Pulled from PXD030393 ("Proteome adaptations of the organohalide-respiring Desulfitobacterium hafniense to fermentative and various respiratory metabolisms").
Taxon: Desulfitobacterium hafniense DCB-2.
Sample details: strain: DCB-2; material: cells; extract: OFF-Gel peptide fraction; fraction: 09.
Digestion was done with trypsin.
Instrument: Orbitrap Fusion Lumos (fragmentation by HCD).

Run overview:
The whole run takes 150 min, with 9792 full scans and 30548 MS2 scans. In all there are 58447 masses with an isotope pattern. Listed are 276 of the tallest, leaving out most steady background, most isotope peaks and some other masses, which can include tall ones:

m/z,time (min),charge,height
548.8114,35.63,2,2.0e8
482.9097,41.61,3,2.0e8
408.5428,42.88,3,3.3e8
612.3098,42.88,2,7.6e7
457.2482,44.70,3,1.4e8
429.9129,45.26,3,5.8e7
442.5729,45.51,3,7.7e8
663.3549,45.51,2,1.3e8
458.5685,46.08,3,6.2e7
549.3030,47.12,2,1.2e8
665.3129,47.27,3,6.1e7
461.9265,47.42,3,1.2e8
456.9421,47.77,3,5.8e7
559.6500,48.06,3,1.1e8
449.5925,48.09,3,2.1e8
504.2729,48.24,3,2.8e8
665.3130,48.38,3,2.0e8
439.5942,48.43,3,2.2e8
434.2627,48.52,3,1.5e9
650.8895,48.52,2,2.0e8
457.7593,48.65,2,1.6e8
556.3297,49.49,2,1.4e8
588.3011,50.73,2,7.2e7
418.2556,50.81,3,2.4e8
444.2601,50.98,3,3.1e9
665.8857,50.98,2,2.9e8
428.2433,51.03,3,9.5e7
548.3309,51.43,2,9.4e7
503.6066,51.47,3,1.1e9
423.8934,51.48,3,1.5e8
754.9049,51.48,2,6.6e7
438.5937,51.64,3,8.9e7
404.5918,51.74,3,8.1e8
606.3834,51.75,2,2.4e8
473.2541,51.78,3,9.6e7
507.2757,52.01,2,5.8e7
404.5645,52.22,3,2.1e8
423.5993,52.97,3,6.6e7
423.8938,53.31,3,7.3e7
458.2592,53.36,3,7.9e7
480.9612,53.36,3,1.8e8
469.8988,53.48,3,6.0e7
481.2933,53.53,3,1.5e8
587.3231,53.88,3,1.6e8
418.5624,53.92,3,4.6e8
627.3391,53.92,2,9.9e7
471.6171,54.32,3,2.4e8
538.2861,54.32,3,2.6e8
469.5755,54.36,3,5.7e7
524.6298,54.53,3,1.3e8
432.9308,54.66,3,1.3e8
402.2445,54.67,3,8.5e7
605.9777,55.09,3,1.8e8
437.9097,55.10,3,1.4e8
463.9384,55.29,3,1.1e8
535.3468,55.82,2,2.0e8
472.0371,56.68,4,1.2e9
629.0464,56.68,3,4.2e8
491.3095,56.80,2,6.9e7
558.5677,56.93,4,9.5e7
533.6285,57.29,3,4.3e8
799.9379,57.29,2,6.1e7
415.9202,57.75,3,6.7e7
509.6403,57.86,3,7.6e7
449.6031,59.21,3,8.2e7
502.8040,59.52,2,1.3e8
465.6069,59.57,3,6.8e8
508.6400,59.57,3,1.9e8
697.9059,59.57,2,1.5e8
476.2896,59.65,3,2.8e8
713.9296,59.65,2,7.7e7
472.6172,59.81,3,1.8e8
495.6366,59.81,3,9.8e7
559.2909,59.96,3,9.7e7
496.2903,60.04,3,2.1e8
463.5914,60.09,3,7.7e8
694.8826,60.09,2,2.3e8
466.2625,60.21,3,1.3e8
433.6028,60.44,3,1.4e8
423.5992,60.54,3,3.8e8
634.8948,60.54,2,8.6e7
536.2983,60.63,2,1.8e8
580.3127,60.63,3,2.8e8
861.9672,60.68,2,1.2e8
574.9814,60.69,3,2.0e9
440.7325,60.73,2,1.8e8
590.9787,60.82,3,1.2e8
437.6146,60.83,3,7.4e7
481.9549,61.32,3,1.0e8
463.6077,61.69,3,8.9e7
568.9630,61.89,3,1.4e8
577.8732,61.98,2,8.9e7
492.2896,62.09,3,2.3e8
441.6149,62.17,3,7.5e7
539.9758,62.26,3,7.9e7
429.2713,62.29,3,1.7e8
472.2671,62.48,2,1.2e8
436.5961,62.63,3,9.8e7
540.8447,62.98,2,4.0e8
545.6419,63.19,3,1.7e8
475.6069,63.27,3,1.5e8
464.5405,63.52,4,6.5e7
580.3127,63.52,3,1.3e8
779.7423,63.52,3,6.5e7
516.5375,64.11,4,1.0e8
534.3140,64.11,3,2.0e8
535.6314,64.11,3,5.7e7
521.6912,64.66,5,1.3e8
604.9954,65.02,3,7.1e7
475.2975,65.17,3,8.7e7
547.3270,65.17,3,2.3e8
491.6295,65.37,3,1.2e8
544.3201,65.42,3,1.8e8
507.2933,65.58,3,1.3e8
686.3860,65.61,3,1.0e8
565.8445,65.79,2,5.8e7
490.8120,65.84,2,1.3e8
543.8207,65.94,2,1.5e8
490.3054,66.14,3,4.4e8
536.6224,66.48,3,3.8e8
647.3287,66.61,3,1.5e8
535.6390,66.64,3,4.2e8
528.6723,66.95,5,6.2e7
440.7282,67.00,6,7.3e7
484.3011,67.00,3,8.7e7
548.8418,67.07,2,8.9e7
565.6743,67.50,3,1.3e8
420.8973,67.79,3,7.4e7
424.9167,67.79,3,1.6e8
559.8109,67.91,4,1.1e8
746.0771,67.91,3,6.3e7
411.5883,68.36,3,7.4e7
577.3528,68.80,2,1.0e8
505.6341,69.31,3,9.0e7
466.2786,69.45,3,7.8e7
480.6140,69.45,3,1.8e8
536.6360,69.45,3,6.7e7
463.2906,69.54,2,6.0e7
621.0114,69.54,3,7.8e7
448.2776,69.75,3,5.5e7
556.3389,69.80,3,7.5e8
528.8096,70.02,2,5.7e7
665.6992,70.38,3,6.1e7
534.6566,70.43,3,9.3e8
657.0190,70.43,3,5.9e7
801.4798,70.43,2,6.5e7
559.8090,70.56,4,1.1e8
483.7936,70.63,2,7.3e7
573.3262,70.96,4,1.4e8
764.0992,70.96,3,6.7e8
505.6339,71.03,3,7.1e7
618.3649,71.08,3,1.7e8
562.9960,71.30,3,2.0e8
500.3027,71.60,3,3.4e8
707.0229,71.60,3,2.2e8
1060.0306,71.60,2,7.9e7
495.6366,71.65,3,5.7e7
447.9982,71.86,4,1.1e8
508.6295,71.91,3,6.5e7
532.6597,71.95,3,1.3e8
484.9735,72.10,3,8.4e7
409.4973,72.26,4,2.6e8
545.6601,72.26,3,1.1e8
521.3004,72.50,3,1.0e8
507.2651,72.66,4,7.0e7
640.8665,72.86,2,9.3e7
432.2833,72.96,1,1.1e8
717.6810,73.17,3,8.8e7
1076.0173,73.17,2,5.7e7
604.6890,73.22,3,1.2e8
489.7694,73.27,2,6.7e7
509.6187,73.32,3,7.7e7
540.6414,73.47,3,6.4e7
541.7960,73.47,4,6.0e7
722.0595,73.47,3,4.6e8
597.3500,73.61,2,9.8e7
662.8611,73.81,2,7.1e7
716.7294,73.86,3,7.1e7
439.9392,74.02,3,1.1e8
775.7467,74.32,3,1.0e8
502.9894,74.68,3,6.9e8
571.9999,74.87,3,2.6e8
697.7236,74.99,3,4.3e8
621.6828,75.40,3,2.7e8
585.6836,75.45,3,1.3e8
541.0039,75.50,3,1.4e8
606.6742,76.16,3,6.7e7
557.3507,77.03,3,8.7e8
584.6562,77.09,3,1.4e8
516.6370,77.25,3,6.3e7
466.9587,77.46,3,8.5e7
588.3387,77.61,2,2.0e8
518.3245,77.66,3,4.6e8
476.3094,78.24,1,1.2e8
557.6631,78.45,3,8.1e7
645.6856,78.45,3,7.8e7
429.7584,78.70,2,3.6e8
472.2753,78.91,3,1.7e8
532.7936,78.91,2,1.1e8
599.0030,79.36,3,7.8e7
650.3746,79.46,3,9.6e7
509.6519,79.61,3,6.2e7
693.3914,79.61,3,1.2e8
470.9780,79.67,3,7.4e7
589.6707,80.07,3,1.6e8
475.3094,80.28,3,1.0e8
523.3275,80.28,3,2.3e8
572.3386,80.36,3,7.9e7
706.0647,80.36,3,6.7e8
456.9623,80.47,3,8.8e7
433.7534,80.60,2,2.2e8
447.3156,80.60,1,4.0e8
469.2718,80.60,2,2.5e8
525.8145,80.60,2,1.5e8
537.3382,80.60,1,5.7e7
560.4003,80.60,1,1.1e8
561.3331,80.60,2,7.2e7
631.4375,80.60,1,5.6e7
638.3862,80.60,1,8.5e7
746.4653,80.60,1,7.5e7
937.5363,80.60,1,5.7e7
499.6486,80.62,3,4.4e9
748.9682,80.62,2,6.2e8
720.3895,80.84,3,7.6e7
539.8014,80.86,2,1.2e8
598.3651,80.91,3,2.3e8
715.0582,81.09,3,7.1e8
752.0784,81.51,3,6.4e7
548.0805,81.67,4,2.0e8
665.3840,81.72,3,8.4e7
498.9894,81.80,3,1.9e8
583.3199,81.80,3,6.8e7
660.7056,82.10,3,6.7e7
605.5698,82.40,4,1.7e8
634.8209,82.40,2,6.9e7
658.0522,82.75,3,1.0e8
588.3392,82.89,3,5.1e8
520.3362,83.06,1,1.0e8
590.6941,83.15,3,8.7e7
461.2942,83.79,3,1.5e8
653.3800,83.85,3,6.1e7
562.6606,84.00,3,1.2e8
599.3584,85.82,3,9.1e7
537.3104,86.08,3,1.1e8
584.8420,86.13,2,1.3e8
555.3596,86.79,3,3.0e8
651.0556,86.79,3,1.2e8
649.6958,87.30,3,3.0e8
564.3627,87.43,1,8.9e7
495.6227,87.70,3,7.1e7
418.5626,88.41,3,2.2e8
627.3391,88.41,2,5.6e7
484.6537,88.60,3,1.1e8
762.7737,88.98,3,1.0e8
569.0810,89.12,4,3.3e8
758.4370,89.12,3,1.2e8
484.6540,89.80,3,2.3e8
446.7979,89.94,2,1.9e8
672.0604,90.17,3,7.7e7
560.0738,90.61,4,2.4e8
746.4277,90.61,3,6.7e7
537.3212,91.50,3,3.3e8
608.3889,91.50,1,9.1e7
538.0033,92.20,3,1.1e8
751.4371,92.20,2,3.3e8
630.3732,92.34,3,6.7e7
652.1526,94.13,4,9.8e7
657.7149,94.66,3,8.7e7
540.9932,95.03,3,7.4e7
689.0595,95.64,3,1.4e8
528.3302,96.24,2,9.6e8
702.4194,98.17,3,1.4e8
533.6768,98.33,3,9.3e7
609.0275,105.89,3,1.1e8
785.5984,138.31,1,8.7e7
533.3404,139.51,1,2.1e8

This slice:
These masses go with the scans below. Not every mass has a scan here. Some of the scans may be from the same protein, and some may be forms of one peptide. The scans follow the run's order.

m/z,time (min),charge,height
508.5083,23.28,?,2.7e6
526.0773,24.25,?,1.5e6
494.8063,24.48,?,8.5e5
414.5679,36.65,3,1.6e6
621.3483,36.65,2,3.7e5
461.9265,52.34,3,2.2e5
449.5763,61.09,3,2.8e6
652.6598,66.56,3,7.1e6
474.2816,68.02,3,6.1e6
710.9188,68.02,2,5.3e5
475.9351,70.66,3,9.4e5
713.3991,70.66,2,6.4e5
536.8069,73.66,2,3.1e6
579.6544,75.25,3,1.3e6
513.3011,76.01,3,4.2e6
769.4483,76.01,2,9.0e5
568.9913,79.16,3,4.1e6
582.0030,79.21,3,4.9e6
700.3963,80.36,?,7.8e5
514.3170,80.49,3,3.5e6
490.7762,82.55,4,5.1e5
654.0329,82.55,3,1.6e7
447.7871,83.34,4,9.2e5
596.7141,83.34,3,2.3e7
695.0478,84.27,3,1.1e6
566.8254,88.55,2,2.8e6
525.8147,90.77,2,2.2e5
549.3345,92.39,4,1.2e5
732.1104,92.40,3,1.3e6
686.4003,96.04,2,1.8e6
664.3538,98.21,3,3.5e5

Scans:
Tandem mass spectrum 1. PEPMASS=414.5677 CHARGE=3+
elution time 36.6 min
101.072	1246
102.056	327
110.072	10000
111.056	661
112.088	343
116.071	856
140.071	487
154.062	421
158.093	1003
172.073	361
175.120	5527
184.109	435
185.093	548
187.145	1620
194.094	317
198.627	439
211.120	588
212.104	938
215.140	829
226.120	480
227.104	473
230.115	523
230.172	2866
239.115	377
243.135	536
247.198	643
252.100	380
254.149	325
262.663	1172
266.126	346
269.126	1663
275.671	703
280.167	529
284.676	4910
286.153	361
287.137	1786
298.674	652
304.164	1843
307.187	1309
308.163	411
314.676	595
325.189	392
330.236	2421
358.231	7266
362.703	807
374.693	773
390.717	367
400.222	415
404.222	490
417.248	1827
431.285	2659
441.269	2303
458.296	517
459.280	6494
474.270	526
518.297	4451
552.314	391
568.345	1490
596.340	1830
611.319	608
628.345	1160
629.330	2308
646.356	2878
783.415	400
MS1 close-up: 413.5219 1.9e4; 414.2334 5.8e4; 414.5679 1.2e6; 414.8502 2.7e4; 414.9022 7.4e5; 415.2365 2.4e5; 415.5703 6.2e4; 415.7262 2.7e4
Fragment ions: 101.072 Imm-Q, 110.072 Imm-H, 112.088 Imm-R-NH3, 158.093 y1-NH3+, 175.120 y1+, 187.145 internal-TI-CO, 211.120 internal-TH-CO, 212.104 internal-QT-H2O, 215.140 internal-TI, 230.115 internal-QT, 230.172 tag ion, 239.115 internal-TH, 243.135 internal-IQ(+0.98), 266.126 internal-HQ, 286.153 y2-H2O+, 287.137 y2-NH3+, 298.674 b3++, 304.164 y2+, 314.676 y5-H2O++, 330.236 a1+, 358.231 b1+, 362.703 b4++, 400.222 y3-NH3+, 404.222 b5-H2O++, 417.248 y3+, 431.285 a2+, 441.269 b2-H2O+, 459.280 b2+, 518.297 y4+, 568.345 a3+, 596.340 b3+, 628.345 y5-H2O+, 629.330 y5-NH3+, 646.356 y5+, 783.415 y6+
Call: (+229.16)-QTHQTIQ(+0.98)R - 0.99
From: Leucine--tRNA ligase (leuS, B8FUR3)

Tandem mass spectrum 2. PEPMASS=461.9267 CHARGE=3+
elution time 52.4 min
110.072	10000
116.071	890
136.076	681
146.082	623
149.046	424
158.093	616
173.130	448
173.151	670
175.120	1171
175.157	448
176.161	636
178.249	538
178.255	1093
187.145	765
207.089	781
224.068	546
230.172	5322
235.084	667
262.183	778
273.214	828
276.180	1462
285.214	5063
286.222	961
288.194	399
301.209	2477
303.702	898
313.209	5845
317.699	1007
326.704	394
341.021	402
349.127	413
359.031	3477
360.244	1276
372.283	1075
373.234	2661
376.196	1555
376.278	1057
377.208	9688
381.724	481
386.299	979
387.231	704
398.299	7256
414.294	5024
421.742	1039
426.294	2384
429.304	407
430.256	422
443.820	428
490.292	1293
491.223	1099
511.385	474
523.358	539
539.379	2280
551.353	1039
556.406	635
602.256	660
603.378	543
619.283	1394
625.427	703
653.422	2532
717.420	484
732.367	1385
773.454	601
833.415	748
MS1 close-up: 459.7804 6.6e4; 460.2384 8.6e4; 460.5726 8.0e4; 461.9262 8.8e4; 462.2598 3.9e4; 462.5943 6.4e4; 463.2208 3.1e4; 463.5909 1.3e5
Fragment ions: 110.072 Imm-H, 158.093 y1-NH3+, 175.120 y1+, 230.172 tag ion, 273.214 a1+, 276.180 b3++, 301.209 b1+, 317.699 b4-H2O++, 326.704 b4++, 376.196 y3+, 386.299 a2+, 414.294 b2+, 491.223 y4+, 523.358 a3+, 551.353 b3+, 602.256 y5-NH3+, 619.283 y5+, 732.367 y6+, 833.415 y7+
Call: (+229.16)-AIHTLQDNSR - 0.99
From: DEAD_2 domain protein (Dhaf_2947, B8FYP7)

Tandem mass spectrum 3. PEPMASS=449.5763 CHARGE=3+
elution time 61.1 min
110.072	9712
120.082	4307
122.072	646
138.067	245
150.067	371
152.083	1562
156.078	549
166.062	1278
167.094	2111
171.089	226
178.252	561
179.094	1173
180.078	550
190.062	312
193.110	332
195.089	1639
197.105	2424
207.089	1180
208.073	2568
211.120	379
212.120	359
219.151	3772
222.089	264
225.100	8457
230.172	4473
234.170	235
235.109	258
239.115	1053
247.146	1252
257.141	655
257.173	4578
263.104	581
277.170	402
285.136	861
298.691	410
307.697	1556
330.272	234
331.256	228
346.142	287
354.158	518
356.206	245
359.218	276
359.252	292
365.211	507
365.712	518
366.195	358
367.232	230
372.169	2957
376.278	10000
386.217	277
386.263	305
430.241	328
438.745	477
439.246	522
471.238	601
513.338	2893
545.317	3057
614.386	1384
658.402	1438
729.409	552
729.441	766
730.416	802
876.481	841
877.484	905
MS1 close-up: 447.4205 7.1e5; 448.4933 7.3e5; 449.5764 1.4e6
Fragment ions: 110.072 Imm-H, 120.082 Imm-F, 197.105 a2+, 207.089 b2-H2O+, 211.120 internal-TH-CO, 219.151 internal-FV-CO, 225.100 b2+, 230.172 tag ion, 235.109 internal-FD-CO, 239.115 internal-TH, 247.146 internal-FV, 257.141 internal-HF-CO, 257.173 y2++, 263.104 internal-FD, 285.136 internal-HF, 298.691 y3-H2O++, 307.697 y3++, 354.158 b3-H2O+, 356.206 y4-H2O++, 359.252 y1-NH3+, 365.211 y4++, 372.169 b3+, 376.278 y1+, 438.745 y5++, 439.246 y5++ isotope, 471.238 b4+, 513.338 y2+, 614.386 y3+, 729.409 y4+, 876.481 y5+, 877.484 y5+ isotope
Call: SHFVFDTHK(+229.16) - 0.99
From: Anti-sigma factor antagonist (Dhaf_4431, B8FVN4)

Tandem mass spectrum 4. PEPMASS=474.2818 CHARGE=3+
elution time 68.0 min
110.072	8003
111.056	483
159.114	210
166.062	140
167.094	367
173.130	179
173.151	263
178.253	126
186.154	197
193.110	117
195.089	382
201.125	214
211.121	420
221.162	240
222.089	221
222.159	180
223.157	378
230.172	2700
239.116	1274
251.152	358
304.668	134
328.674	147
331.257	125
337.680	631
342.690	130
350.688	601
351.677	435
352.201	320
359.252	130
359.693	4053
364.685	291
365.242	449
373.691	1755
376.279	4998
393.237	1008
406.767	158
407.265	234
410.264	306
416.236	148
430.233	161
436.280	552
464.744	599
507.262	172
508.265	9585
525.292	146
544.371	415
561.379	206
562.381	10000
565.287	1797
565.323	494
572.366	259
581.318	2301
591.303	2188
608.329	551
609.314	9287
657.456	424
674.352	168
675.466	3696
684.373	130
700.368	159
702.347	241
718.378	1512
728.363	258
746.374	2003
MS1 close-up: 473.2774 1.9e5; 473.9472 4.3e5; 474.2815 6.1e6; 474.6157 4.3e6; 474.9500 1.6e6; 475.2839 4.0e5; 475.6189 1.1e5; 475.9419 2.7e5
Fragment ions: 110.072 Imm-H, 173.130 internal-LS-CO, 201.125 internal-LS, 211.121 internal-TH-CO, 223.157 internal-HL-CO, 230.172 tag ion, 239.116 internal-TH, 251.152 internal-HL, 352.201 internal-THL, 359.252 y1-NH3+, 364.685 b4-H2O++, 365.242 a1+, 373.691 b4++, 376.279 y1+, 393.237 b1+, 406.767 y5++, 430.233 b5++, 464.744 b6-H2O++, 508.265 b2+, 544.371 y3-H2O+, 562.381 y3+, 581.318 a3+, 591.303 b3-H2O+, 609.314 b3+, 657.456 y4-H2O+, 675.466 y4+, 718.378 a4+, 728.363 b4-H2O+, 746.374 b4+
Call: (+229.16)-YDTHLSVK(+229.16) - 0.99
From: Arylsulfotransferase (Dhaf_0171, B8FZF6)

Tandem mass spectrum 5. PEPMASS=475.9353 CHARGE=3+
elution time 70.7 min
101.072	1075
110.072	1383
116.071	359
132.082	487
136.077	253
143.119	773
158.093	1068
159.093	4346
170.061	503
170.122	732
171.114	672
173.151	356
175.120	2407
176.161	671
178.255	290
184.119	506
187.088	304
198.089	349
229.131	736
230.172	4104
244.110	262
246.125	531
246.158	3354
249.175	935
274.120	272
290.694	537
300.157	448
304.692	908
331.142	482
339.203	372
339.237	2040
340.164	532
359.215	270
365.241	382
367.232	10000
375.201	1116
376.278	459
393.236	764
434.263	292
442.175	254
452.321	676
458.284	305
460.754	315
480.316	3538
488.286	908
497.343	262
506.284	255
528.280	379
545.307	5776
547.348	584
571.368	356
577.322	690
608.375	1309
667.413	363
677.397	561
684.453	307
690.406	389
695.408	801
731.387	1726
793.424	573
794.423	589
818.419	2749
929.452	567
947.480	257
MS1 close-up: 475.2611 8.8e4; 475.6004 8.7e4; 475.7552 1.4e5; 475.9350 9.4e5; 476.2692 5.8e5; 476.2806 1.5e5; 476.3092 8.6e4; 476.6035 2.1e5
Fragment ions: 101.072 Imm-Q, 110.072 Imm-H, 143.119 internal-GL-CO, 158.093 y1-NH3+, 159.093 Imm-W, 171.114 internal-GL, 175.120 y1+, 184.119 b1++, 229.131 y2-NH3+, 230.172 tag ion, 244.110 internal-WG, 246.125 internal-SW-CO, 246.158 y2+, 274.120 internal-SW, 300.157 internal-GLE, 304.692 b3++, 331.142 internal-SWG, 339.203 b4-H2O++, 339.237 a1+, 367.232 b1+, 375.201 y3+, 452.321 a2+, 460.754 b6-H2O++, 480.316 b2+, 488.286 y4+, 528.280 y5-NH3+, 545.307 y5+, 608.375 b3+, 667.413 a4+, 677.397 b4-H2O+, 695.408 b4+, 731.387 y6+, 818.419 y7+, 929.452 y8-NH3+
Call: (+229.16)-HIQSWGLEAR - 0.99
From: Stage 0 sporulation protein A homolog (Dhaf_0521, B8FUU2)

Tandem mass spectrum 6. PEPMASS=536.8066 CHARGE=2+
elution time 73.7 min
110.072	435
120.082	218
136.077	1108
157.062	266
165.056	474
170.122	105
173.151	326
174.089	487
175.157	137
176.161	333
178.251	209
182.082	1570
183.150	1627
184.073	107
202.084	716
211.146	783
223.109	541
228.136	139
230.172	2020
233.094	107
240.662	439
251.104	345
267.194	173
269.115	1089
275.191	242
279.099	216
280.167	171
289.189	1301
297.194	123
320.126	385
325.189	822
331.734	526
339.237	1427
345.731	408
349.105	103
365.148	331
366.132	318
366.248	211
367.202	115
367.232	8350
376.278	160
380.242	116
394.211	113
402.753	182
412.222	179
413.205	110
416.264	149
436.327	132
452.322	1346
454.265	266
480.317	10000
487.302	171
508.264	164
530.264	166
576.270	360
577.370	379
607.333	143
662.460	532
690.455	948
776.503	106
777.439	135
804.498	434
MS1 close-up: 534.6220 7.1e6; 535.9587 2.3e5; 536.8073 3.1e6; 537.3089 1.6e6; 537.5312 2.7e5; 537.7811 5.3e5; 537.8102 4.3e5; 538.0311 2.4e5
Fragment ions: 110.072 Imm-H, 136.077 Imm-Y, 174.089 internal-NS-CO, 182.082 y1+, 183.150 internal-IP-CO, 184.073 internal-NS-H2O, 202.084 internal-NS, 211.146 internal-IP, 228.136 internal-LN, 230.172 tag ion, 251.104 y2-H2O+, 269.115 y2+, 325.189 internal-PLN, 339.237 a1+, 345.731 b4++, 365.148 y3-H2O+, 366.132 y3-NH3+, 367.232 b1+, 402.753 b5++, 412.222 internal-PLNS, 452.322 a2+, 480.317 b2+, 576.270 y5-NH3+, 577.370 b3+, 662.460 a4+, 690.455 b4+, 776.503 a5+, 804.498 b5+
Call: (+229.16)-HIPLNSY - 0.99
From: RNA polymerase, sigma-24 subunit, ECF subfamily (Dhaf_0402, B8G1U6)

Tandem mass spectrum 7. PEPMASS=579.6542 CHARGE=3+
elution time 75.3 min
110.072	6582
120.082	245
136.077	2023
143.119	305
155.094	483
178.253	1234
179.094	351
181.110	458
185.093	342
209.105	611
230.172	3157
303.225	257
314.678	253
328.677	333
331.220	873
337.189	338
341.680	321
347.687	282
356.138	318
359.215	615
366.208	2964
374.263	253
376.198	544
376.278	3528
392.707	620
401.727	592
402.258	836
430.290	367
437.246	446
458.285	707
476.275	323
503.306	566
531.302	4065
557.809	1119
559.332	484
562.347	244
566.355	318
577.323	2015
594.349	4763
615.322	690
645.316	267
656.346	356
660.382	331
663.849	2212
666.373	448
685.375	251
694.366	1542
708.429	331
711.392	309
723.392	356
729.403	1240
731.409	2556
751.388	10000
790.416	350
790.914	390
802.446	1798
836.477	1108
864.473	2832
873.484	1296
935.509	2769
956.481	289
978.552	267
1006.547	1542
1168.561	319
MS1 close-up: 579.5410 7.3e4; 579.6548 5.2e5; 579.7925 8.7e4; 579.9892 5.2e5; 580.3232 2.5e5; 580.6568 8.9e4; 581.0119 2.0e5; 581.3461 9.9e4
Fragment ions: 110.072 Imm-H, 136.077 Imm-Y, 181.110 internal-AH-CO, 209.105 internal-AH, 230.172 tag ion, 303.225 a1+, 331.220 b1+, 356.138 internal-HW(+31.99), 366.208 y3++, 374.263 a2+, 376.278 y1+, 401.727 y4++, 402.258 b2+, 437.246 y5++, 503.306 a3+, 531.302 b3+, 577.323 y2-NH3+, 594.349 y2+, 666.373 a4+, 694.366 b4+, 723.392 a5+, 731.409 y3+, 751.388 b5+, 802.446 y4+, 836.477 a6+, 864.473 b6+, 873.484 y5+, 935.509 b7+, 978.552 a8+, 1006.547 b8+
Call: (+229.16)-TAEYGIAAHW(+31.99)K(+229.16) - 0.90
From: GTP diphosphokinase (Dhaf_3609, B8FQT9)

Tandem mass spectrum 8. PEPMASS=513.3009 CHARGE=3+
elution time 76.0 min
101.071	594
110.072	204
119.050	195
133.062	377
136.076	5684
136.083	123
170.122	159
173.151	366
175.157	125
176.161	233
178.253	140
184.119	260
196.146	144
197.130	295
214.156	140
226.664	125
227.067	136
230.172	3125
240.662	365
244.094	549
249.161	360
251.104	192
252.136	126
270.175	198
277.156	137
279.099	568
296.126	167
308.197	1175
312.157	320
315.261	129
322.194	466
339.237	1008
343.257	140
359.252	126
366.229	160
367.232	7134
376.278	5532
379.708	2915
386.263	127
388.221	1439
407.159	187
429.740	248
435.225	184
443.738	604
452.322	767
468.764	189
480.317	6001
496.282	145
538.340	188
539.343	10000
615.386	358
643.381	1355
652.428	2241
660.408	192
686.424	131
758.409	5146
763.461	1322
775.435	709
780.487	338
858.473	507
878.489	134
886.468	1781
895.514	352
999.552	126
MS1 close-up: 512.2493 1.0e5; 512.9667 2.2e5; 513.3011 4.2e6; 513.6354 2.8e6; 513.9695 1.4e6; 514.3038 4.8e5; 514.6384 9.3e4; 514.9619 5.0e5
Fragment ions: 101.071 Imm-Q, 110.072 Imm-H, 136.076 Imm-Y, 184.119 b1++, 230.172 tag ion, 240.662 b2++, 244.094 internal-DQ, 249.161 internal-LY-CO, 251.104 internal-YD-CO, 270.175 y2++, 277.156 internal-LY, 279.099 internal-YD, 322.194 b3++, 339.237 a1+, 359.252 y1-NH3+, 367.232 b1+, 376.278 y1+, 379.708 b4++, 407.159 internal-YDQ, 435.225 b5-NH3++, 443.738 b5++, 452.322 a2+, 480.317 b2+, 539.343 y2+, 615.386 a3+, 643.381 b3+, 652.428 y3+, 758.409 b4+, 763.461 y4-NH3+, 780.487 y4+, 858.473 a5+, 878.489 y5-NH3+, 886.468 b5+, 895.514 y5+, 999.552 b6+
Call: (+229.16)-HLYDQLYK(+229.16) - 0.99
From: DUF3800 domain-containing protein (Dhaf_2004, B8FRC6)

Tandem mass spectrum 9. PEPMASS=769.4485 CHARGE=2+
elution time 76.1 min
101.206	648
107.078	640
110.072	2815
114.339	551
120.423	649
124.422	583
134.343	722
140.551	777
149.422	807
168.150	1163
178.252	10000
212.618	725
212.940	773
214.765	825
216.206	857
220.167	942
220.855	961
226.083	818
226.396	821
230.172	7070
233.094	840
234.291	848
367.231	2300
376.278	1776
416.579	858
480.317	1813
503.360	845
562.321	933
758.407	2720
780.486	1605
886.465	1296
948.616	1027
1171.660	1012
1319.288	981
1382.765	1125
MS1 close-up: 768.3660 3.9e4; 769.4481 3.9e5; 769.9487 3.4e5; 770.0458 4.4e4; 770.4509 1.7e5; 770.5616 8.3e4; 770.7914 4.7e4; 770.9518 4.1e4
Same neutral mass as scan 8, at another charge and at about the same time. Recurring here: scan 8's b1+, b2+, b4+, b5+, y1+ and y4+.
Fragment ions: 110.072 Imm-H, 230.172 tag ion, 367.231 b1+, 376.278 y1+, 480.317 b2+, 758.407 b4+, 780.486 y4+, 886.465 b5+, 1171.660 y7+
Call: (+229.16)-HLYDQLYK(+229.16) - 0.98
From: DUF3800 domain-containing protein (Dhaf_2004, B8FRC6)

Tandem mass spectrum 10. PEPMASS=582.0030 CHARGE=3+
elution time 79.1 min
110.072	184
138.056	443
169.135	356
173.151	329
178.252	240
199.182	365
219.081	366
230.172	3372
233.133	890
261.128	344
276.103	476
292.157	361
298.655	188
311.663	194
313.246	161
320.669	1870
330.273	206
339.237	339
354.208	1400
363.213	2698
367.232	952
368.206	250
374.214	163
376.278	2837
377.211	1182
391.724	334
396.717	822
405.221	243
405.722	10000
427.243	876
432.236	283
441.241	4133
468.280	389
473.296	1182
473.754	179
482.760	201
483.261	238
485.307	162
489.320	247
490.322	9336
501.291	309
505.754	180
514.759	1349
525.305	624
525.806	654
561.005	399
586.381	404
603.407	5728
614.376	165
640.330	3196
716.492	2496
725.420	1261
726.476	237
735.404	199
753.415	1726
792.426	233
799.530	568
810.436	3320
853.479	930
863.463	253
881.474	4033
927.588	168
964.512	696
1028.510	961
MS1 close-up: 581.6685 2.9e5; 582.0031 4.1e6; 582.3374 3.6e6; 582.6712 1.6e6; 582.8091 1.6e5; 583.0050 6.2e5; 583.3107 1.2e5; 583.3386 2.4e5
Fragment ions: 110.072 Imm-H, 219.081 internal-AM(+15.99), 230.172 tag ion, 233.133 internal-M(+15.99)L-CO, 261.128 internal-M(+15.99)L, 276.103 internal-GAM(+15.99), 292.157 b3++, 311.663 b4-H2O++, 320.669 b4++, 339.237 a1+, 367.232 b1+, 368.206 b5-H2O++, 374.214 internal-M(+15.99)LL, 376.278 y1+, 377.211 b5++, 396.717 b6-H2O++, 405.722 b6++, 432.236 b7-H2O++, 441.241 b7++, 468.280 b2+, 473.296 y2-NH3+, 490.322 y2+, 505.754 b8-H2O++, 514.759 b8++, 586.381 y3-NH3+, 603.407 y3+, 640.330 b4+, 716.492 y4+, 725.420 a5+, 735.404 b5-H2O+, 753.415 b5+, 792.426 b6-H2O+, 799.530 y5-CH4SO+, 810.436 b6+, 853.479 a7+, 863.463 b7-H2O+, 881.474 b7+, 927.588 y7-CH4SO+, 964.512 b8-CH4SO+, 1028.510 b8+
Call: (+229.16)-HTDGLGAM(+15.99)LLNK(+229.16) - 0.99
From: Arylsulfotransferase (Dhaf_0171, B8FZF6)

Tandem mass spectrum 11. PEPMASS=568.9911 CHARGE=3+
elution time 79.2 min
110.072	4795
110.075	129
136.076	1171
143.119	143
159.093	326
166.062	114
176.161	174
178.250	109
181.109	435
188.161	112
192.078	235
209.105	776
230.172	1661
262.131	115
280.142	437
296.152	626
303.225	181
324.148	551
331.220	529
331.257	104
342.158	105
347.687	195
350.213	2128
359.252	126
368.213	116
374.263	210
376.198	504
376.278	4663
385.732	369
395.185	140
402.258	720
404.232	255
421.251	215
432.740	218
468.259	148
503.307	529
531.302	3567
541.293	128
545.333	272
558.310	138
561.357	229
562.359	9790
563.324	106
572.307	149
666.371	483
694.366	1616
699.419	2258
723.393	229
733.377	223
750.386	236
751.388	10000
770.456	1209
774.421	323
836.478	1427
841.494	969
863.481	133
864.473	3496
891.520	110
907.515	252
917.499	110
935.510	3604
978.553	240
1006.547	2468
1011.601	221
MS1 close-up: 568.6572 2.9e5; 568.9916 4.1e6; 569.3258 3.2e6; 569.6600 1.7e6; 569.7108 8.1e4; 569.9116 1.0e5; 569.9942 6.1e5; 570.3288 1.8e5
Compared with scan 7, the neutral mass is about 31.99 Da lighter. Recurring here: that scan's b2+, b3+, b4+, b5+, b6+, b7+, b8+ and y1+. Shifted by that mass, divided by the ion's charge: that scan's y2+ to 562.359, y3+ to 699.419, y3++ to 350.213, y4+ to 770.456, y4++ to 385.732.
Fragment ions: 110.072 Imm-H, 136.076 Imm-Y, 159.093 Imm-W, 181.109 internal-AH-CO, 209.105 internal-AH, 230.172 tag ion, 280.142 internal-AAH, 296.152 internal-HW-CO, 303.225 a1+, 324.148 internal-HW, 331.220 b1+, 350.213 y3++, 359.252 y1-NH3+, 374.263 a2+, 376.278 y1+, 385.732 y4++, 395.185 internal-AHW, 402.258 b2+, 421.251 y5++, 503.307 a3+, 531.302 b3+, 545.333 y2-NH3+, 562.359 y2+, 572.307 b9++, 666.371 a4+, 694.366 b4+, 699.419 y3+, 723.393 a5+, 733.377 b5-H2O+, 751.388 b5+, 770.456 y4+, 836.478 a6+, 841.494 y5+, 864.473 b6+, 907.515 a7+, 917.499 b7-H2O+, 935.510 b7+, 978.553 a8+, 1006.547 b8+, 1011.601 y7+
Call: (+229.16)-TAEYGIAAHWK(+229.16) - 0.99
From: GTP diphosphokinase (Dhaf_3609, B8FQT9)

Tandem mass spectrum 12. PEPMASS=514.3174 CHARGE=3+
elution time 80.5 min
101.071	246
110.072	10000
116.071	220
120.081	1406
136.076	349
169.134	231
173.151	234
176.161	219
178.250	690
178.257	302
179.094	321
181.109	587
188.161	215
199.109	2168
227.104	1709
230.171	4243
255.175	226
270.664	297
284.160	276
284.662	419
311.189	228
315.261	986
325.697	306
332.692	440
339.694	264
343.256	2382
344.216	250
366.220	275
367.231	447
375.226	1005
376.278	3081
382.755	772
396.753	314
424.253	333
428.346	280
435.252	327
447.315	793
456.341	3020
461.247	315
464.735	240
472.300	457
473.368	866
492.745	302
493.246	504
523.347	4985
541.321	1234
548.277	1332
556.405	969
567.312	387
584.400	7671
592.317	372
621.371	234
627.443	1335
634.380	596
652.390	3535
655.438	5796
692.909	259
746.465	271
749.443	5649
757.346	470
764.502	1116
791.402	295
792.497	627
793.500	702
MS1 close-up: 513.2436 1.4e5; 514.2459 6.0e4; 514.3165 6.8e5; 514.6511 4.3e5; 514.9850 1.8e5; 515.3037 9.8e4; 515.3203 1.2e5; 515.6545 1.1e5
Fragment ions: 101.071 Imm-Q, 110.072 Imm-H, 120.081 Imm-F, 199.109 internal-PE-CO, 227.104 internal-PE, 230.171 tag ion, 315.261 a1+, 343.256 b1+, 366.220 y4-H2O++, 375.226 y4++, 376.278 y1+, 396.753 b5++, 428.346 a2+, 456.341 b2+, 523.347 y2+, 556.405 a3+, 584.400 b3+, 627.443 a4+, 634.380 y3-H2O+, 652.390 y3+, 655.438 b4+, 749.443 y4+, 764.502 a5+, 792.497 b5+
Call: (+229.16)-LLQAHPEFK(+229.16) - 0.99
From: DEAD_2 domain protein (Dhaf_2947, B8FYP7)

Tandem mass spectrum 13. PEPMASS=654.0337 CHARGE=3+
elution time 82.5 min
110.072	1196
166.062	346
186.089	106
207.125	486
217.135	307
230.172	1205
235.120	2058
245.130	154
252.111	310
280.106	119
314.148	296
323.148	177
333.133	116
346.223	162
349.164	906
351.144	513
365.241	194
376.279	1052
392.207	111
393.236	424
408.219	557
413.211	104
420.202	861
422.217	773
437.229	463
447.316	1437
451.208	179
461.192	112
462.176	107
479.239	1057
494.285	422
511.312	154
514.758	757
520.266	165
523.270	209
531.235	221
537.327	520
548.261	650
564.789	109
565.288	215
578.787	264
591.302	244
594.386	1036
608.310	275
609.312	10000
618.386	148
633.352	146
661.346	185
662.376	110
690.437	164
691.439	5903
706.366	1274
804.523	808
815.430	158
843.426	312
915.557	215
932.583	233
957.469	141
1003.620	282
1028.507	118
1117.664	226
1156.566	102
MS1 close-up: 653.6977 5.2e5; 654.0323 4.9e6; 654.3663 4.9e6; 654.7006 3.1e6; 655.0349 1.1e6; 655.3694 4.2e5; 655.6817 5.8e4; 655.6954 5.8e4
Fragment ions: 110.072 Imm-H, 186.089 internal-NA, 207.125 internal-PH-CO, 217.135 internal-PF-CO, 230.172 tag ion, 235.120 internal-PH, 245.130 internal-PF, 252.111 internal-HN, 314.148 internal-NAQ, 323.148 internal-HNA, 346.223 y4++, 349.164 internal-PHN, 365.241 a1+, 376.279 y1+, 393.236 b1+, 413.211 b5-H2O++, 420.202 internal-PHNA, 422.217 b5++, 447.316 y2+, 451.208 internal-HNAQ, 479.239 b6++, 494.285 b2+, 514.758 b7++, 548.261 internal-PHNAQ, 578.787 b8++, 591.302 b3-H2O+, 594.386 y3+, 609.312 b3+, 661.346 internal-PHNAQL, 691.439 y4+, 706.366 b4+, 804.523 y5+, 815.430 a5+, 843.426 b5+, 915.557 y6-NH3+, 932.583 y6+, 957.469 b6+, 1003.620 y7+, 1028.507 b7+, 1117.664 y8+, 1156.566 b8+
Call: (+229.16)-YTDPHNAQLPFAK(+229.16) - 0.99
From: Leucine--tRNA ligase (leuS, B8FUR3)

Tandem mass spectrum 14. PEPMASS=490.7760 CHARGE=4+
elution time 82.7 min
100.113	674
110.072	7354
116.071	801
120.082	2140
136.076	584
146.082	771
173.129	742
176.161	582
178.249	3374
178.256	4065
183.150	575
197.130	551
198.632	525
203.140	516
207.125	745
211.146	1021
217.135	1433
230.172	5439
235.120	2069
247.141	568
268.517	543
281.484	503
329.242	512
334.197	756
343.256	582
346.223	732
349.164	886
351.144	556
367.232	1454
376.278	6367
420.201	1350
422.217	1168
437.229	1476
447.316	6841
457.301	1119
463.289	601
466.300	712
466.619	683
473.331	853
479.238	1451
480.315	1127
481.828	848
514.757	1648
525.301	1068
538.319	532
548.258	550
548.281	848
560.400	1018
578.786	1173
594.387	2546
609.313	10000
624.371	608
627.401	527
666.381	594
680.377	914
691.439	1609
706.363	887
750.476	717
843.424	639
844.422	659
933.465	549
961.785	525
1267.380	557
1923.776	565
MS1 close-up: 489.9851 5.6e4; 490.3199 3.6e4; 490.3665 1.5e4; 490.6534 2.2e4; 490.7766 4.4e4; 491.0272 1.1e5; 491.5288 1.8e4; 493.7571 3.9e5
The same neutral mass as scan 13, in a different charge state and at about the same time. Shared peaks include scan 13's b6++, b7++, b8++, y1+, y2+, y3+, y4+ and y4++.
Fragment ions: 110.072 Imm-H, 120.082 Imm-F, 136.076 Imm-Y, 183.150 internal-LP-CO, 207.125 internal-PH-CO, 211.146 internal-LP, 230.172 tag ion, 235.120 internal-PH, 346.223 y4++, 349.164 internal-PHN, 376.278 y1+, 420.201 internal-PHNA, 422.217 b5++, 447.316 y2+, 479.238 b6++, 514.757 b7++, 548.258 internal-PHNAQ, 578.786 b8++, 594.387 y3+, 609.313 b3+, 691.439 y4+, 706.363 b4+, 843.424 b5+, 844.422 b5+ isotope
Call: (+229.16)-YTDPHNAQLPFAK(+229.16) - 0.99
From: Leucine--tRNA ligase (leuS, B8FUR3)

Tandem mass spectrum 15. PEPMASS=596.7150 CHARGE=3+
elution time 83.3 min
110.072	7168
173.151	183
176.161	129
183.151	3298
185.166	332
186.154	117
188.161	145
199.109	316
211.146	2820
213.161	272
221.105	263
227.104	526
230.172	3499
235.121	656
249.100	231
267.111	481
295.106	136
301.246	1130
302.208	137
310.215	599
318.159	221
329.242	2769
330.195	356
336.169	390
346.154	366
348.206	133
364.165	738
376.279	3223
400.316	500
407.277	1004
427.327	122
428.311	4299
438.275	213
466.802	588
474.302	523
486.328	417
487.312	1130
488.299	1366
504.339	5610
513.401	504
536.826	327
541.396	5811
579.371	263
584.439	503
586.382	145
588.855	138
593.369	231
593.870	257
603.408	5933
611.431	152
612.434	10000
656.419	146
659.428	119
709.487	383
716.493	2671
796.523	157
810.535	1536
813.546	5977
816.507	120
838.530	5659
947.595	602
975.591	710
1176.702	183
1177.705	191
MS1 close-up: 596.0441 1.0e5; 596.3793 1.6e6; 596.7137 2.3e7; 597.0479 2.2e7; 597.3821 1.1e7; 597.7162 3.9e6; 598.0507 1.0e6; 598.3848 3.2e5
Fragment ions: 110.072 Imm-H, 183.151 internal-PL-CO, 185.166 internal-VL-CO, 199.109 internal-PE-CO, 211.146 internal-PL, 213.161 internal-VL, 227.104 internal-PE, 230.172 tag ion, 235.121 internal-HP, 249.100 internal-EH-H2O, 267.111 internal-EH, 301.246 a1+, 302.208 y3++, 310.215 internal-PLV, 329.242 b1+, 346.154 internal-PEH-H2O, 348.206 internal-HPL, 364.165 internal-PEH, 376.279 y1+, 400.316 a2+, 407.277 y5++, 428.311 b2+, 438.275 internal-PLVQ, 486.328 y2-H2O+, 487.312 y2-NH3+, 488.299 b7++, 504.339 y2+, 513.401 a3+, 536.826 b8++, 541.396 b3+, 584.439 a4+, 586.382 y3-NH3+, 588.855 y8++, 593.369 b9++, 593.870 b9++ isotope, 603.408 y3+, 612.434 b4+, 709.487 b5+, 716.493 y4+, 796.523 y5-NH3+, 810.535 a6+, 813.546 y5+, 838.530 b6+, 947.595 a7+, 975.591 b7+, 1176.702 y8+, 1177.705 y8+ isotope
Call: (+229.16)-VVLAPEHPLVQK(+229.16) - 0.99
From: Leucine--tRNA ligase (leuS, B8FUR3)

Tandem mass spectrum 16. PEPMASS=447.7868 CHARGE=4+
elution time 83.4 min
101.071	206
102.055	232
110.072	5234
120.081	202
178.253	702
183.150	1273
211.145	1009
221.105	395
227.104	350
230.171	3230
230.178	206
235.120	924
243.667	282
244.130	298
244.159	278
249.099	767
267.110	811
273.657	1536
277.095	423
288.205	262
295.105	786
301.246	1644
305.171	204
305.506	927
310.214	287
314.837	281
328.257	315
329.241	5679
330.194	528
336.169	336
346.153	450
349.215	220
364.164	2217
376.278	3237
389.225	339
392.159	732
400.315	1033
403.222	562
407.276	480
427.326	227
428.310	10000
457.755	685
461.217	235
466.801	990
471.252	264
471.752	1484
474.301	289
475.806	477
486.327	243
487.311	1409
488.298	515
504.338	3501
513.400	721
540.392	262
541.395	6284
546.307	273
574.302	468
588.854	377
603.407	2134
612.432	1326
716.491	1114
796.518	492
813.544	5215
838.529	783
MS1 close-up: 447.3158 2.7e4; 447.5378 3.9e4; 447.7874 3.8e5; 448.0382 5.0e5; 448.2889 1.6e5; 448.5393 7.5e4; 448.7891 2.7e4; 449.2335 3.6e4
Same neutral mass as scan 15, at another charge and at about the same time. Recurring here: scan 15's b7++, y1+, y2+, y3+, y4+, y5+, y5++ and y8++.
Fragment ions: 101.071 Imm-Q, 102.055 Imm-E, 110.072 Imm-H, 183.150 internal-PL-CO, 211.145 internal-PL, 227.104 internal-PE, 230.171 tag ion, 235.120 internal-HP, 244.159 y2-NH3++, 249.099 internal-EH-H2O, 267.110 internal-EH, 301.246 a1+, 310.214 internal-PLV, 329.241 b1+, 346.153 internal-PEH-H2O, 364.164 internal-PEH, 376.278 y1+, 400.315 a2+, 407.276 y5++, 428.310 b2+, 461.217 internal-PEHP, 475.806 y6++, 486.327 y2-H2O+, 487.311 y2-NH3+, 488.298 b7++, 504.338 y2+, 513.400 a3+, 541.395 b3+, 574.302 internal-PEHPL, 588.854 y8++, 603.407 y3+, 612.432 b4+, 716.491 y4+, 796.518 y5-NH3+, 813.544 y5+, 838.529 b6+
Call: (+229.16)-VVLAPEHPLVQK(+229.16) - 0.99
From: Leucine--tRNA ligase (leuS, B8FUR3)

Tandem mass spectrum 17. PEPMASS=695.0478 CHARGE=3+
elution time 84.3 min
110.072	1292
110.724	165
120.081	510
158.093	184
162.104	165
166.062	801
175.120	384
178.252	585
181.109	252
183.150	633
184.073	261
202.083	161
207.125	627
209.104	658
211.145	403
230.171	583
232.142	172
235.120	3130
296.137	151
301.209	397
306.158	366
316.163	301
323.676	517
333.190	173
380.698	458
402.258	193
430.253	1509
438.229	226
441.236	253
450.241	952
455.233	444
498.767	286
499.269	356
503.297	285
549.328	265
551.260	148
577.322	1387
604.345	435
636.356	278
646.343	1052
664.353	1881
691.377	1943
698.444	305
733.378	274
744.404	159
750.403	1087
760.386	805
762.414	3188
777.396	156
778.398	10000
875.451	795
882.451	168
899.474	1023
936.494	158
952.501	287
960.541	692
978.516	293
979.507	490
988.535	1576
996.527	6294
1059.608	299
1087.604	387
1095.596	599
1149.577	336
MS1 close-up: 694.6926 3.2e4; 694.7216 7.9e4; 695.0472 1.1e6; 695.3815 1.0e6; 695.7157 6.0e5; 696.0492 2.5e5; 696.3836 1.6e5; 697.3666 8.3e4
Fragment ions: 110.072 Imm-H, 120.081 Imm-F, 158.093 y1-NH3+, 175.120 y1+, 181.109 internal-HA-CO, 183.150 internal-PL-CO, 184.073 internal-SN-H2O, 202.083 internal-SN, 207.125 internal-PH-CO, 209.104 internal-HA, 211.145 internal-PL, 230.171 tag ion, 232.142 y2+, 235.120 internal-PH, 296.137 internal-HAS, 301.209 b1+, 306.158 internal-PHA, 316.163 y3-NH3+, 333.190 y3+, 402.258 a2+, 430.253 b2+, 441.236 y9-H2O++, 450.241 y9++, 498.767 y10++, 499.269 y10++ isotope, 503.297 y5+, 549.328 a3+, 551.260 internal-PHASTG, 577.322 b3+, 604.345 y6+, 636.356 a4+, 646.343 b4-H2O+, 664.353 b4+, 691.377 y7+, 744.404 y8-H2O+, 750.403 a5+, 760.386 b5-H2O+, 762.414 y8+, 778.398 b5+, 875.451 b6+, 882.451 y9-NH3+, 899.474 y9+, 960.541 a7+, 978.516 y10-H2O+, 979.507 y10-NH3+, 988.535 b7+, 996.527 y10+, 1059.608 a8+, 1087.604 b8+, 1095.596 y11+
Call: (+229.16)-AEFSNPLVPHASTGITGR - 0.99
From: 4Fe-4S ferredoxin iron-sulfur binding domain protein (Dhaf_2076, B8FRX5)

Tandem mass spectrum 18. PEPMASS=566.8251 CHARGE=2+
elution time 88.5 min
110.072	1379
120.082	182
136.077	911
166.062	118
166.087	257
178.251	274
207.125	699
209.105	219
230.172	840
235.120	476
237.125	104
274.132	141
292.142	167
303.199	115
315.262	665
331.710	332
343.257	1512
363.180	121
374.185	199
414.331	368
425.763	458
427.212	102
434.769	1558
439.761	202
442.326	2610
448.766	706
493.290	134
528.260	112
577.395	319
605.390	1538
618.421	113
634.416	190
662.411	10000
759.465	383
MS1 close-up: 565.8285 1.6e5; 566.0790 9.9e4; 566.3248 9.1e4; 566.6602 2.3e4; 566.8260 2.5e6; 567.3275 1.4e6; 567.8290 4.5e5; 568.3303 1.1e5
Fragment ions: 110.072 Imm-H, 120.082 Imm-F, 136.077 Imm-Y, 166.087 y1+, 207.125 internal-PH-CO, 209.105 internal-HA, 230.172 tag ion, 235.120 internal-PH, 237.125 y2+, 292.142 internal-GPH, 315.262 a1+, 343.257 b1+, 363.180 internal-GPHA, 374.185 y3+, 414.331 a2+, 439.761 b6-H2O++, 442.326 b2+, 448.766 b6++, 528.260 y5+, 577.395 a3+, 605.390 b3+, 634.416 a4+, 662.411 b4+, 759.465 b5+
Call: (+229.16)-LVYGPHAF - 0.99
From: Beta-lactamase domain protein (Dhaf_1135, B8FZX1)

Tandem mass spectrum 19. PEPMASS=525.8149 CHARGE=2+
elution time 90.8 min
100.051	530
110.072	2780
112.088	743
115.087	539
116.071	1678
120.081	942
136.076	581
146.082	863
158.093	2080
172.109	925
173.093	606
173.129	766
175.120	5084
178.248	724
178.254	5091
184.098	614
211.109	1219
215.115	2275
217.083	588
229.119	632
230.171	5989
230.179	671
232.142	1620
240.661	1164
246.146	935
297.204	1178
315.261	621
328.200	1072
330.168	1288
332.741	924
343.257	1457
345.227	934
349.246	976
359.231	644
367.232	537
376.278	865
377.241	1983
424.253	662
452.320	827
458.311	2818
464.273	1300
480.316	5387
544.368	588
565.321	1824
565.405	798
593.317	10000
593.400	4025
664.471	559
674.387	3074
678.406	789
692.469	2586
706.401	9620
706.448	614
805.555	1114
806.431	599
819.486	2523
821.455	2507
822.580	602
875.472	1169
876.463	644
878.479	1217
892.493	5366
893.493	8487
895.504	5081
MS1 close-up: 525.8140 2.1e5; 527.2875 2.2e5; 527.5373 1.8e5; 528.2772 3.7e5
Fragment ions: 112.088 Imm-R-NH3, 120.081 Imm-F, 158.093 y1-NH3+, 175.120 y1+, 215.115 y2-NH3+, 230.171 tag ion, 232.142 y2+, 328.200 y3-NH3+, 330.168 internal-SEL, 345.227 y3+, 349.246 a1+, 377.241 b1+, 458.311 y4+, 464.273 b2+, 565.321 a3+, 593.317 b3+, 674.387 y6+, 678.406 a4+, 706.401 b4+, 819.486 b5+
Call: (+229.16)-FSELLGR - 0.99
From: Asp23/Gls24 family envelope stress response protein (Dhaf_3838, B8FS66)

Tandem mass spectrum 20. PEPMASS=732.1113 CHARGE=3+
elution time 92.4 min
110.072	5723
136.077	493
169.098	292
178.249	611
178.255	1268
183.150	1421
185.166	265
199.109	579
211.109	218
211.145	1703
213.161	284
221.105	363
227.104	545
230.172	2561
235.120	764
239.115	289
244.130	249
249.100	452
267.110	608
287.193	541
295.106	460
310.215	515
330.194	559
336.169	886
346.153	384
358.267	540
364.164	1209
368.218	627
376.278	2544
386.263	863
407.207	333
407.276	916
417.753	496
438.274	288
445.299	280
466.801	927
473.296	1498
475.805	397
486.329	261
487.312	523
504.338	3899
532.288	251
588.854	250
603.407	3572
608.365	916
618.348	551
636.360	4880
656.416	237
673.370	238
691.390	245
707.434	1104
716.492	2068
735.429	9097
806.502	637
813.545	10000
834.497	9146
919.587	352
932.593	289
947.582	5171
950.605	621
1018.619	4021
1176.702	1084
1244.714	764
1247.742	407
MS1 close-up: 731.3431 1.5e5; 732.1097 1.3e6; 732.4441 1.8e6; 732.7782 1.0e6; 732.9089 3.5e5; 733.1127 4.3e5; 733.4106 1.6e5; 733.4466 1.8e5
Relative to scan 15, the neutral mass is about 406.19 Da heavier. Recurring here: that scan's y1+, y2+, y3+, y4+, y5+, y5++, y8+ and y8++. Shifted by that mass: scan 15's b1+ to 735.429 (b5+ here), b2+ to 834.497 (b6+ here), b3+ to 947.582 (b7+ here), b4+ to 1018.619 (b8+ here), b6+ to 1244.714 (b10+ here).
Fragment ions: 110.072 Imm-H, 136.077 Imm-Y, 169.098 internal-AP, 183.150 internal-PL-CO, 185.166 internal-VL-CO, 199.109 internal-PE-CO, 211.145 internal-PL, 213.161 internal-VL, 227.104 internal-PE, 230.172 tag ion, 235.120 internal-HP, 239.115 internal-EH-CO, 249.100 internal-EH-H2O, 267.110 internal-EH, 287.193 b1+, 310.215 internal-PLV, 346.153 internal-PEH-H2O, 358.267 a2+, 364.164 internal-PEH, 376.278 y1+, 386.263 b2+, 407.276 y5++, 438.274 internal-PLVQ, 445.299 a3+, 473.296 b3+, 475.805 y6++, 486.329 y2-H2O+, 487.312 y2-NH3+, 504.338 y2+, 588.854 y8++, 603.407 y3+, 608.365 a4+, 618.348 b4-H2O+, 636.360 b4+, 673.370 internal-PEHPLV, 691.390 b11++, 707.434 a5+, 716.492 y4+, 735.429 b5+, 806.502 a6+, 813.545 y5+, 834.497 b6+, 919.587 a7+, 947.582 b7+, 950.605 y6+, 1018.619 b8+, 1176.702 y8+, 1244.714 b10+, 1247.742 y9+
Call: (+229.16)-GVSYVVLAPEHPLVQK(+229.16) - 0.99
From: Leucine--tRNA ligase (leuS, B8FUR3)

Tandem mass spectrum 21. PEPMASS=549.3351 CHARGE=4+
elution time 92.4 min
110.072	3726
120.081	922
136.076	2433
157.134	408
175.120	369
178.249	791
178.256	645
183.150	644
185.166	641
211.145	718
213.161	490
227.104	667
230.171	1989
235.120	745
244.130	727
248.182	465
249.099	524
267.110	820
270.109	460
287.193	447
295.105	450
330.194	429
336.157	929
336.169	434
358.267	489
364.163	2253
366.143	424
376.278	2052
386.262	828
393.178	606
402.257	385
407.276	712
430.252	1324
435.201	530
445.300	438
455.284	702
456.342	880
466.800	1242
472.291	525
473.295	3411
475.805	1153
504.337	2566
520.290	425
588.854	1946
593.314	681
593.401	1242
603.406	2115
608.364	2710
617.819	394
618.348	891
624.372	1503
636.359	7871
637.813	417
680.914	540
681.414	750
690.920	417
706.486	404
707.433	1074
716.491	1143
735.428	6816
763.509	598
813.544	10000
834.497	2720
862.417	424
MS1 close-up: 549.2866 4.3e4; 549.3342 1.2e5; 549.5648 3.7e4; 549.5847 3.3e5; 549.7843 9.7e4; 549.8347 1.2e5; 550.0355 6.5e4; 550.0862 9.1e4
Same neutral mass as scan 20, in a different charge state and at about the same time. Shared peaks include scan 20's y1+, y2+, y3+, y4+, y5+, y5++, y6++ and y8++.
Fragment ions: 110.072 Imm-H, 136.076 Imm-Y, 183.150 internal-PL-CO, 185.166 internal-VL-CO, 211.145 internal-PL, 213.161 internal-VL, 227.104 internal-PE, 230.171 tag ion, 235.120 internal-HP, 249.099 internal-EH-H2O, 267.110 internal-EH, 287.193 b1+, 358.267 a2+, 364.163 internal-PEH, 376.278 y1+, 386.262 b2+, 407.276 y5++, 435.201 internal-APEH, 445.300 a3+, 455.284 b3-H2O+, 473.295 b3+, 475.805 y6++, 504.337 y2+, 588.854 y8++, 603.406 y3+, 608.364 a4+, 618.348 b4-H2O+, 624.372 y9++, 636.359 b4+, 680.914 y10++, 681.414 y10++ isotope, 707.433 a5+, 716.491 y4+, 735.428 b5+, 813.544 y5+, 834.497 b6+
Call: (+229.16)-GVSYVVLAPEHPLVQK(+229.16) - 0.99
From: Leucine--tRNA ligase (leuS, B8FUR3)

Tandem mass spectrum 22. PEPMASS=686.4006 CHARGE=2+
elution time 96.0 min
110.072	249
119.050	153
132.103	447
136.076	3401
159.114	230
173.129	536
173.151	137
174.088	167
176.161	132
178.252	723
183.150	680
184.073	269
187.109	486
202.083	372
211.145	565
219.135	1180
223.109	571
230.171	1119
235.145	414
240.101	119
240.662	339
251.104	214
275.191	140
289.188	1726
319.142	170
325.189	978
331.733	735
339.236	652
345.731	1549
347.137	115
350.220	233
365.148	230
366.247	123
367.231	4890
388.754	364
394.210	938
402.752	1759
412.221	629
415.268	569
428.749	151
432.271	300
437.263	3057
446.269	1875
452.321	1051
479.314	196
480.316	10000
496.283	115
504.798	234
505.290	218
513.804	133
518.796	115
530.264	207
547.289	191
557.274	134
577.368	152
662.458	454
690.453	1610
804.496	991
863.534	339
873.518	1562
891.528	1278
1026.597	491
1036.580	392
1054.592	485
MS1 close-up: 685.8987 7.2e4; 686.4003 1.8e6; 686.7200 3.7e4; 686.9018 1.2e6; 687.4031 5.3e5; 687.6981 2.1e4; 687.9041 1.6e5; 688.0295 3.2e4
Against scan 6, the neutral mass is about 299.19 Da heavier. The peaks in common include that scan's b1+, b2+, b3+, b4+, b5+ and b5++.
Fragment ions: 110.072 Imm-H, 132.103 y1+, 136.076 Imm-Y, 159.114 internal-VS-CO, 174.088 internal-NS-CO, 183.150 internal-IP-CO, 184.073 internal-NS-H2O, 187.109 internal-VS, 202.083 internal-NS, 211.145 internal-IP, 219.135 y2+, 223.109 internal-SY-CO, 230.171 tag ion, 251.104 internal-SY, 325.189 internal-PLN, 339.236 a1+, 347.137 internal-NSY-H2O, 365.148 internal-NSY, 367.231 b1+, 402.752 b5++, 412.221 internal-PLNS, 437.263 b6-H2O++, 446.269 b6++, 452.321 a2+, 480.316 b2+, 518.796 b7-H2O++, 577.368 b3+, 662.458 a4+, 690.453 b4+, 804.496 b5+, 863.534 a6+, 873.518 b6-H2O+, 891.528 b6+, 1026.597 a7+, 1036.580 b7-H2O+, 1054.592 b7+
Call: (+229.16)-HIPLNSYVSL - 0.99
From: RNA polymerase, sigma-24 subunit, ECF subfamily (Dhaf_0402, B8G1U6)

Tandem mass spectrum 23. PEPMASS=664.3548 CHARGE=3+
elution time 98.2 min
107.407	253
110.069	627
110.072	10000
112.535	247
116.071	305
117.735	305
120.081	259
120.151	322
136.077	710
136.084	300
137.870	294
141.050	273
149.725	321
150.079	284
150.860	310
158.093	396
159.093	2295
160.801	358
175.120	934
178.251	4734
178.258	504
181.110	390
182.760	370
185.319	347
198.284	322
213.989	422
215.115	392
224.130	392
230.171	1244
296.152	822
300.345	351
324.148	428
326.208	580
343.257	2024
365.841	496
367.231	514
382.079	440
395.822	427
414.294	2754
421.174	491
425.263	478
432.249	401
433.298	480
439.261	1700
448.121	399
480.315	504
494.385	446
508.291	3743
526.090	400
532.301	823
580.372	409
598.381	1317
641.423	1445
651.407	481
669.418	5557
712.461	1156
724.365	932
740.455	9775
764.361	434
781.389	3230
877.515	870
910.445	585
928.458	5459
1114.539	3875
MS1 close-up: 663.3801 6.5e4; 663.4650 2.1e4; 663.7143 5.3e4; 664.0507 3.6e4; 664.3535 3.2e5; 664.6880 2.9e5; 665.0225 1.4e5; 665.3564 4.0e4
Fragment ions: 110.072 Imm-H, 120.081 Imm-F, 136.077 Imm-Y, 158.093 y1-NH3+, 159.093 Imm-W, 175.120 y1+, 215.115 y2-NH3+, 230.171 tag ion, 296.152 internal-HW-CO, 324.148 internal-HW, 343.257 b1+, 414.294 b2+, 421.174 internal-FGTD, 439.261 b7++, 508.291 y4+, 532.301 b8++, 580.372 b4-H2O+, 598.381 b4+, 641.423 a5+, 651.407 b5-H2O+, 669.418 b5+, 712.461 a6+, 724.365 y6+, 740.455 b6+, 764.361 y7-NH3+, 781.389 y7+, 877.515 b7+, 910.445 y8-H2O+, 928.458 y8+, 1114.539 y9+
Call: (+229.16)-LAPSAAHWFGTDYLGR - 0.99
From: Binding-protein-dependent transport systems inner membrane component (Dhaf_1273, B8G212)

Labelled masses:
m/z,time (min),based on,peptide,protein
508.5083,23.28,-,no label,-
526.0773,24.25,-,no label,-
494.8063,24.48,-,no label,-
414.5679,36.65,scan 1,(+229.16)-QTHQTIQ(+0.98)R,leuS
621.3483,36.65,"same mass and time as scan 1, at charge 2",(+229.16)-QTHQTIQ(+0.98)R,leuS
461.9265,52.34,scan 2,(+229.16)-AIHTLQDNSR,DEAD_2 domain protein (B8FYP7)
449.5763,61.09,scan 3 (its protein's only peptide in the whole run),SHFVFDTHK(+229.16),Anti-sigma factor antagonist (B8FVN4) (rests on one peptide)
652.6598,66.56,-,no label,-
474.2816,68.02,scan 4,(+229.16)-YDTHLSVK(+229.16),Arylsulfotransferase (B8FZF6)
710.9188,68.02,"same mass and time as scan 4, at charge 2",(+229.16)-YDTHLSVK(+229.16),Arylsulfotransferase (B8FZF6)
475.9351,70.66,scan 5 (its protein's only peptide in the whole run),(+229.16)-HIQSWGLEAR,Stage 0 sporulation protein A homolog (B8FUU2) (rests on one peptide)
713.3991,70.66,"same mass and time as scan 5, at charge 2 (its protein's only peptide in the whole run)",(+229.16)-HIQSWGLEAR,Stage 0 sporulation protein A homolog (B8FUU2) (rests on one peptide)
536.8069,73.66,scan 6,(+229.16)-HIPLNSY,"RNA polymerase, sigma-24 subunit, ECF subfamily (B8G1U6)"
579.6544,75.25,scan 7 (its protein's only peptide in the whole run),(+229.16)-TAEYGIAAHW(+31.99)K(+229.16),GTP diphosphokinase (B8FQT9) (rests on one peptide)
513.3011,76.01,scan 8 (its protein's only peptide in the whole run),(+229.16)-HLYDQLYK(+229.16),DUF3800 domain-containing protein (B8FRC6) (rests on one peptide)
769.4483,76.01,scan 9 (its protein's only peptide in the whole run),(+229.16)-HLYDQLYK(+229.16),DUF3800 domain-containing protein (B8FRC6) (rests on one peptide)
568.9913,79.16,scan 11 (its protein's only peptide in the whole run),(+229.16)-TAEYGIAAHWK(+229.16),GTP diphosphokinase (B8FQT9) (rests on one peptide)
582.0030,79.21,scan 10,(+229.16)-HTDGLGAM(+15.99)LLNK(+229.16),Arylsulfotransferase (B8FZF6)
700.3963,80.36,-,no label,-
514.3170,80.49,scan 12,(+229.16)-LLQAHPEFK(+229.16),DEAD_2 domain protein (B8FYP7)
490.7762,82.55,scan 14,(+229.16)-YTDPHNAQLPFAK(+229.16),leuS
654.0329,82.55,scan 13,(+229.16)-YTDPHNAQLPFAK(+229.16),leuS
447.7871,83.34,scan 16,(+229.16)-VVLAPEHPLVQK(+229.16),leuS
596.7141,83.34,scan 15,(+229.16)-VVLAPEHPLVQK(+229.16),leuS
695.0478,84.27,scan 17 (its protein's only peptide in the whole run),(+229.16)-AEFSNPLVPHASTGITGR,4Fe-4S ferredoxin iron-sulfur binding domain protein (B8FRX5) (rests on one peptide)
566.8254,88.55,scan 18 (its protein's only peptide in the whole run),(+229.16)-LVYGPHAF,Beta-lactamase domain protein (B8FZX1) (rests on one peptide)
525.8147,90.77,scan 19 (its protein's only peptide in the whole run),(+229.16)-FSELLGR,Asp23/Gls24 family envelope stress response protein (B8FS66) (rests on one peptide)
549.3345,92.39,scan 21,(+229.16)-GVSYVVLAPEHPLVQK(+229.16),leuS
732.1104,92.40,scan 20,(+229.16)-GVSYVVLAPEHPLVQK(+229.16),leuS
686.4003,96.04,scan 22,(+229.16)-HIPLNSYVSL,"RNA polymerase, sigma-24 subunit, ECF subfamily (B8G1U6)"
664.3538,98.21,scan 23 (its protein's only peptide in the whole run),(+229.16)-LAPSAAHWFGTDYLGR,Binding-protein-dependent transport systems inner membrane component (B8G212) (rests on one peptide)

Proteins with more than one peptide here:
- Scans 1, 13, 14, 15, 16, 20 and 21: 4 peptides of Leucine--tRNA ligase (leuS, B8FUR3). These scans cover residues 255-270, 511-523 and 671-678 of its 827 residues.
- Scans 2 and 12: 2 peptides of DEAD_2 domain protein (Dhaf_2947, B8FYP7). These scans cover residues 613-621 and 753-762 of its 774 residues.
- Scans 4 and 10: 2 peptides of Arylsulfotransferase (Dhaf_0171, B8FZF6). These scans cover residues 442-453 and 618-625 of its 626 residues.
- Scans 6 and 22: 2 peptides of RNA polymerase, sigma-24 subunit, ECF subfamily (Dhaf_0402, B8G1U6). These scans cover residues 111-120 of its 217 residues.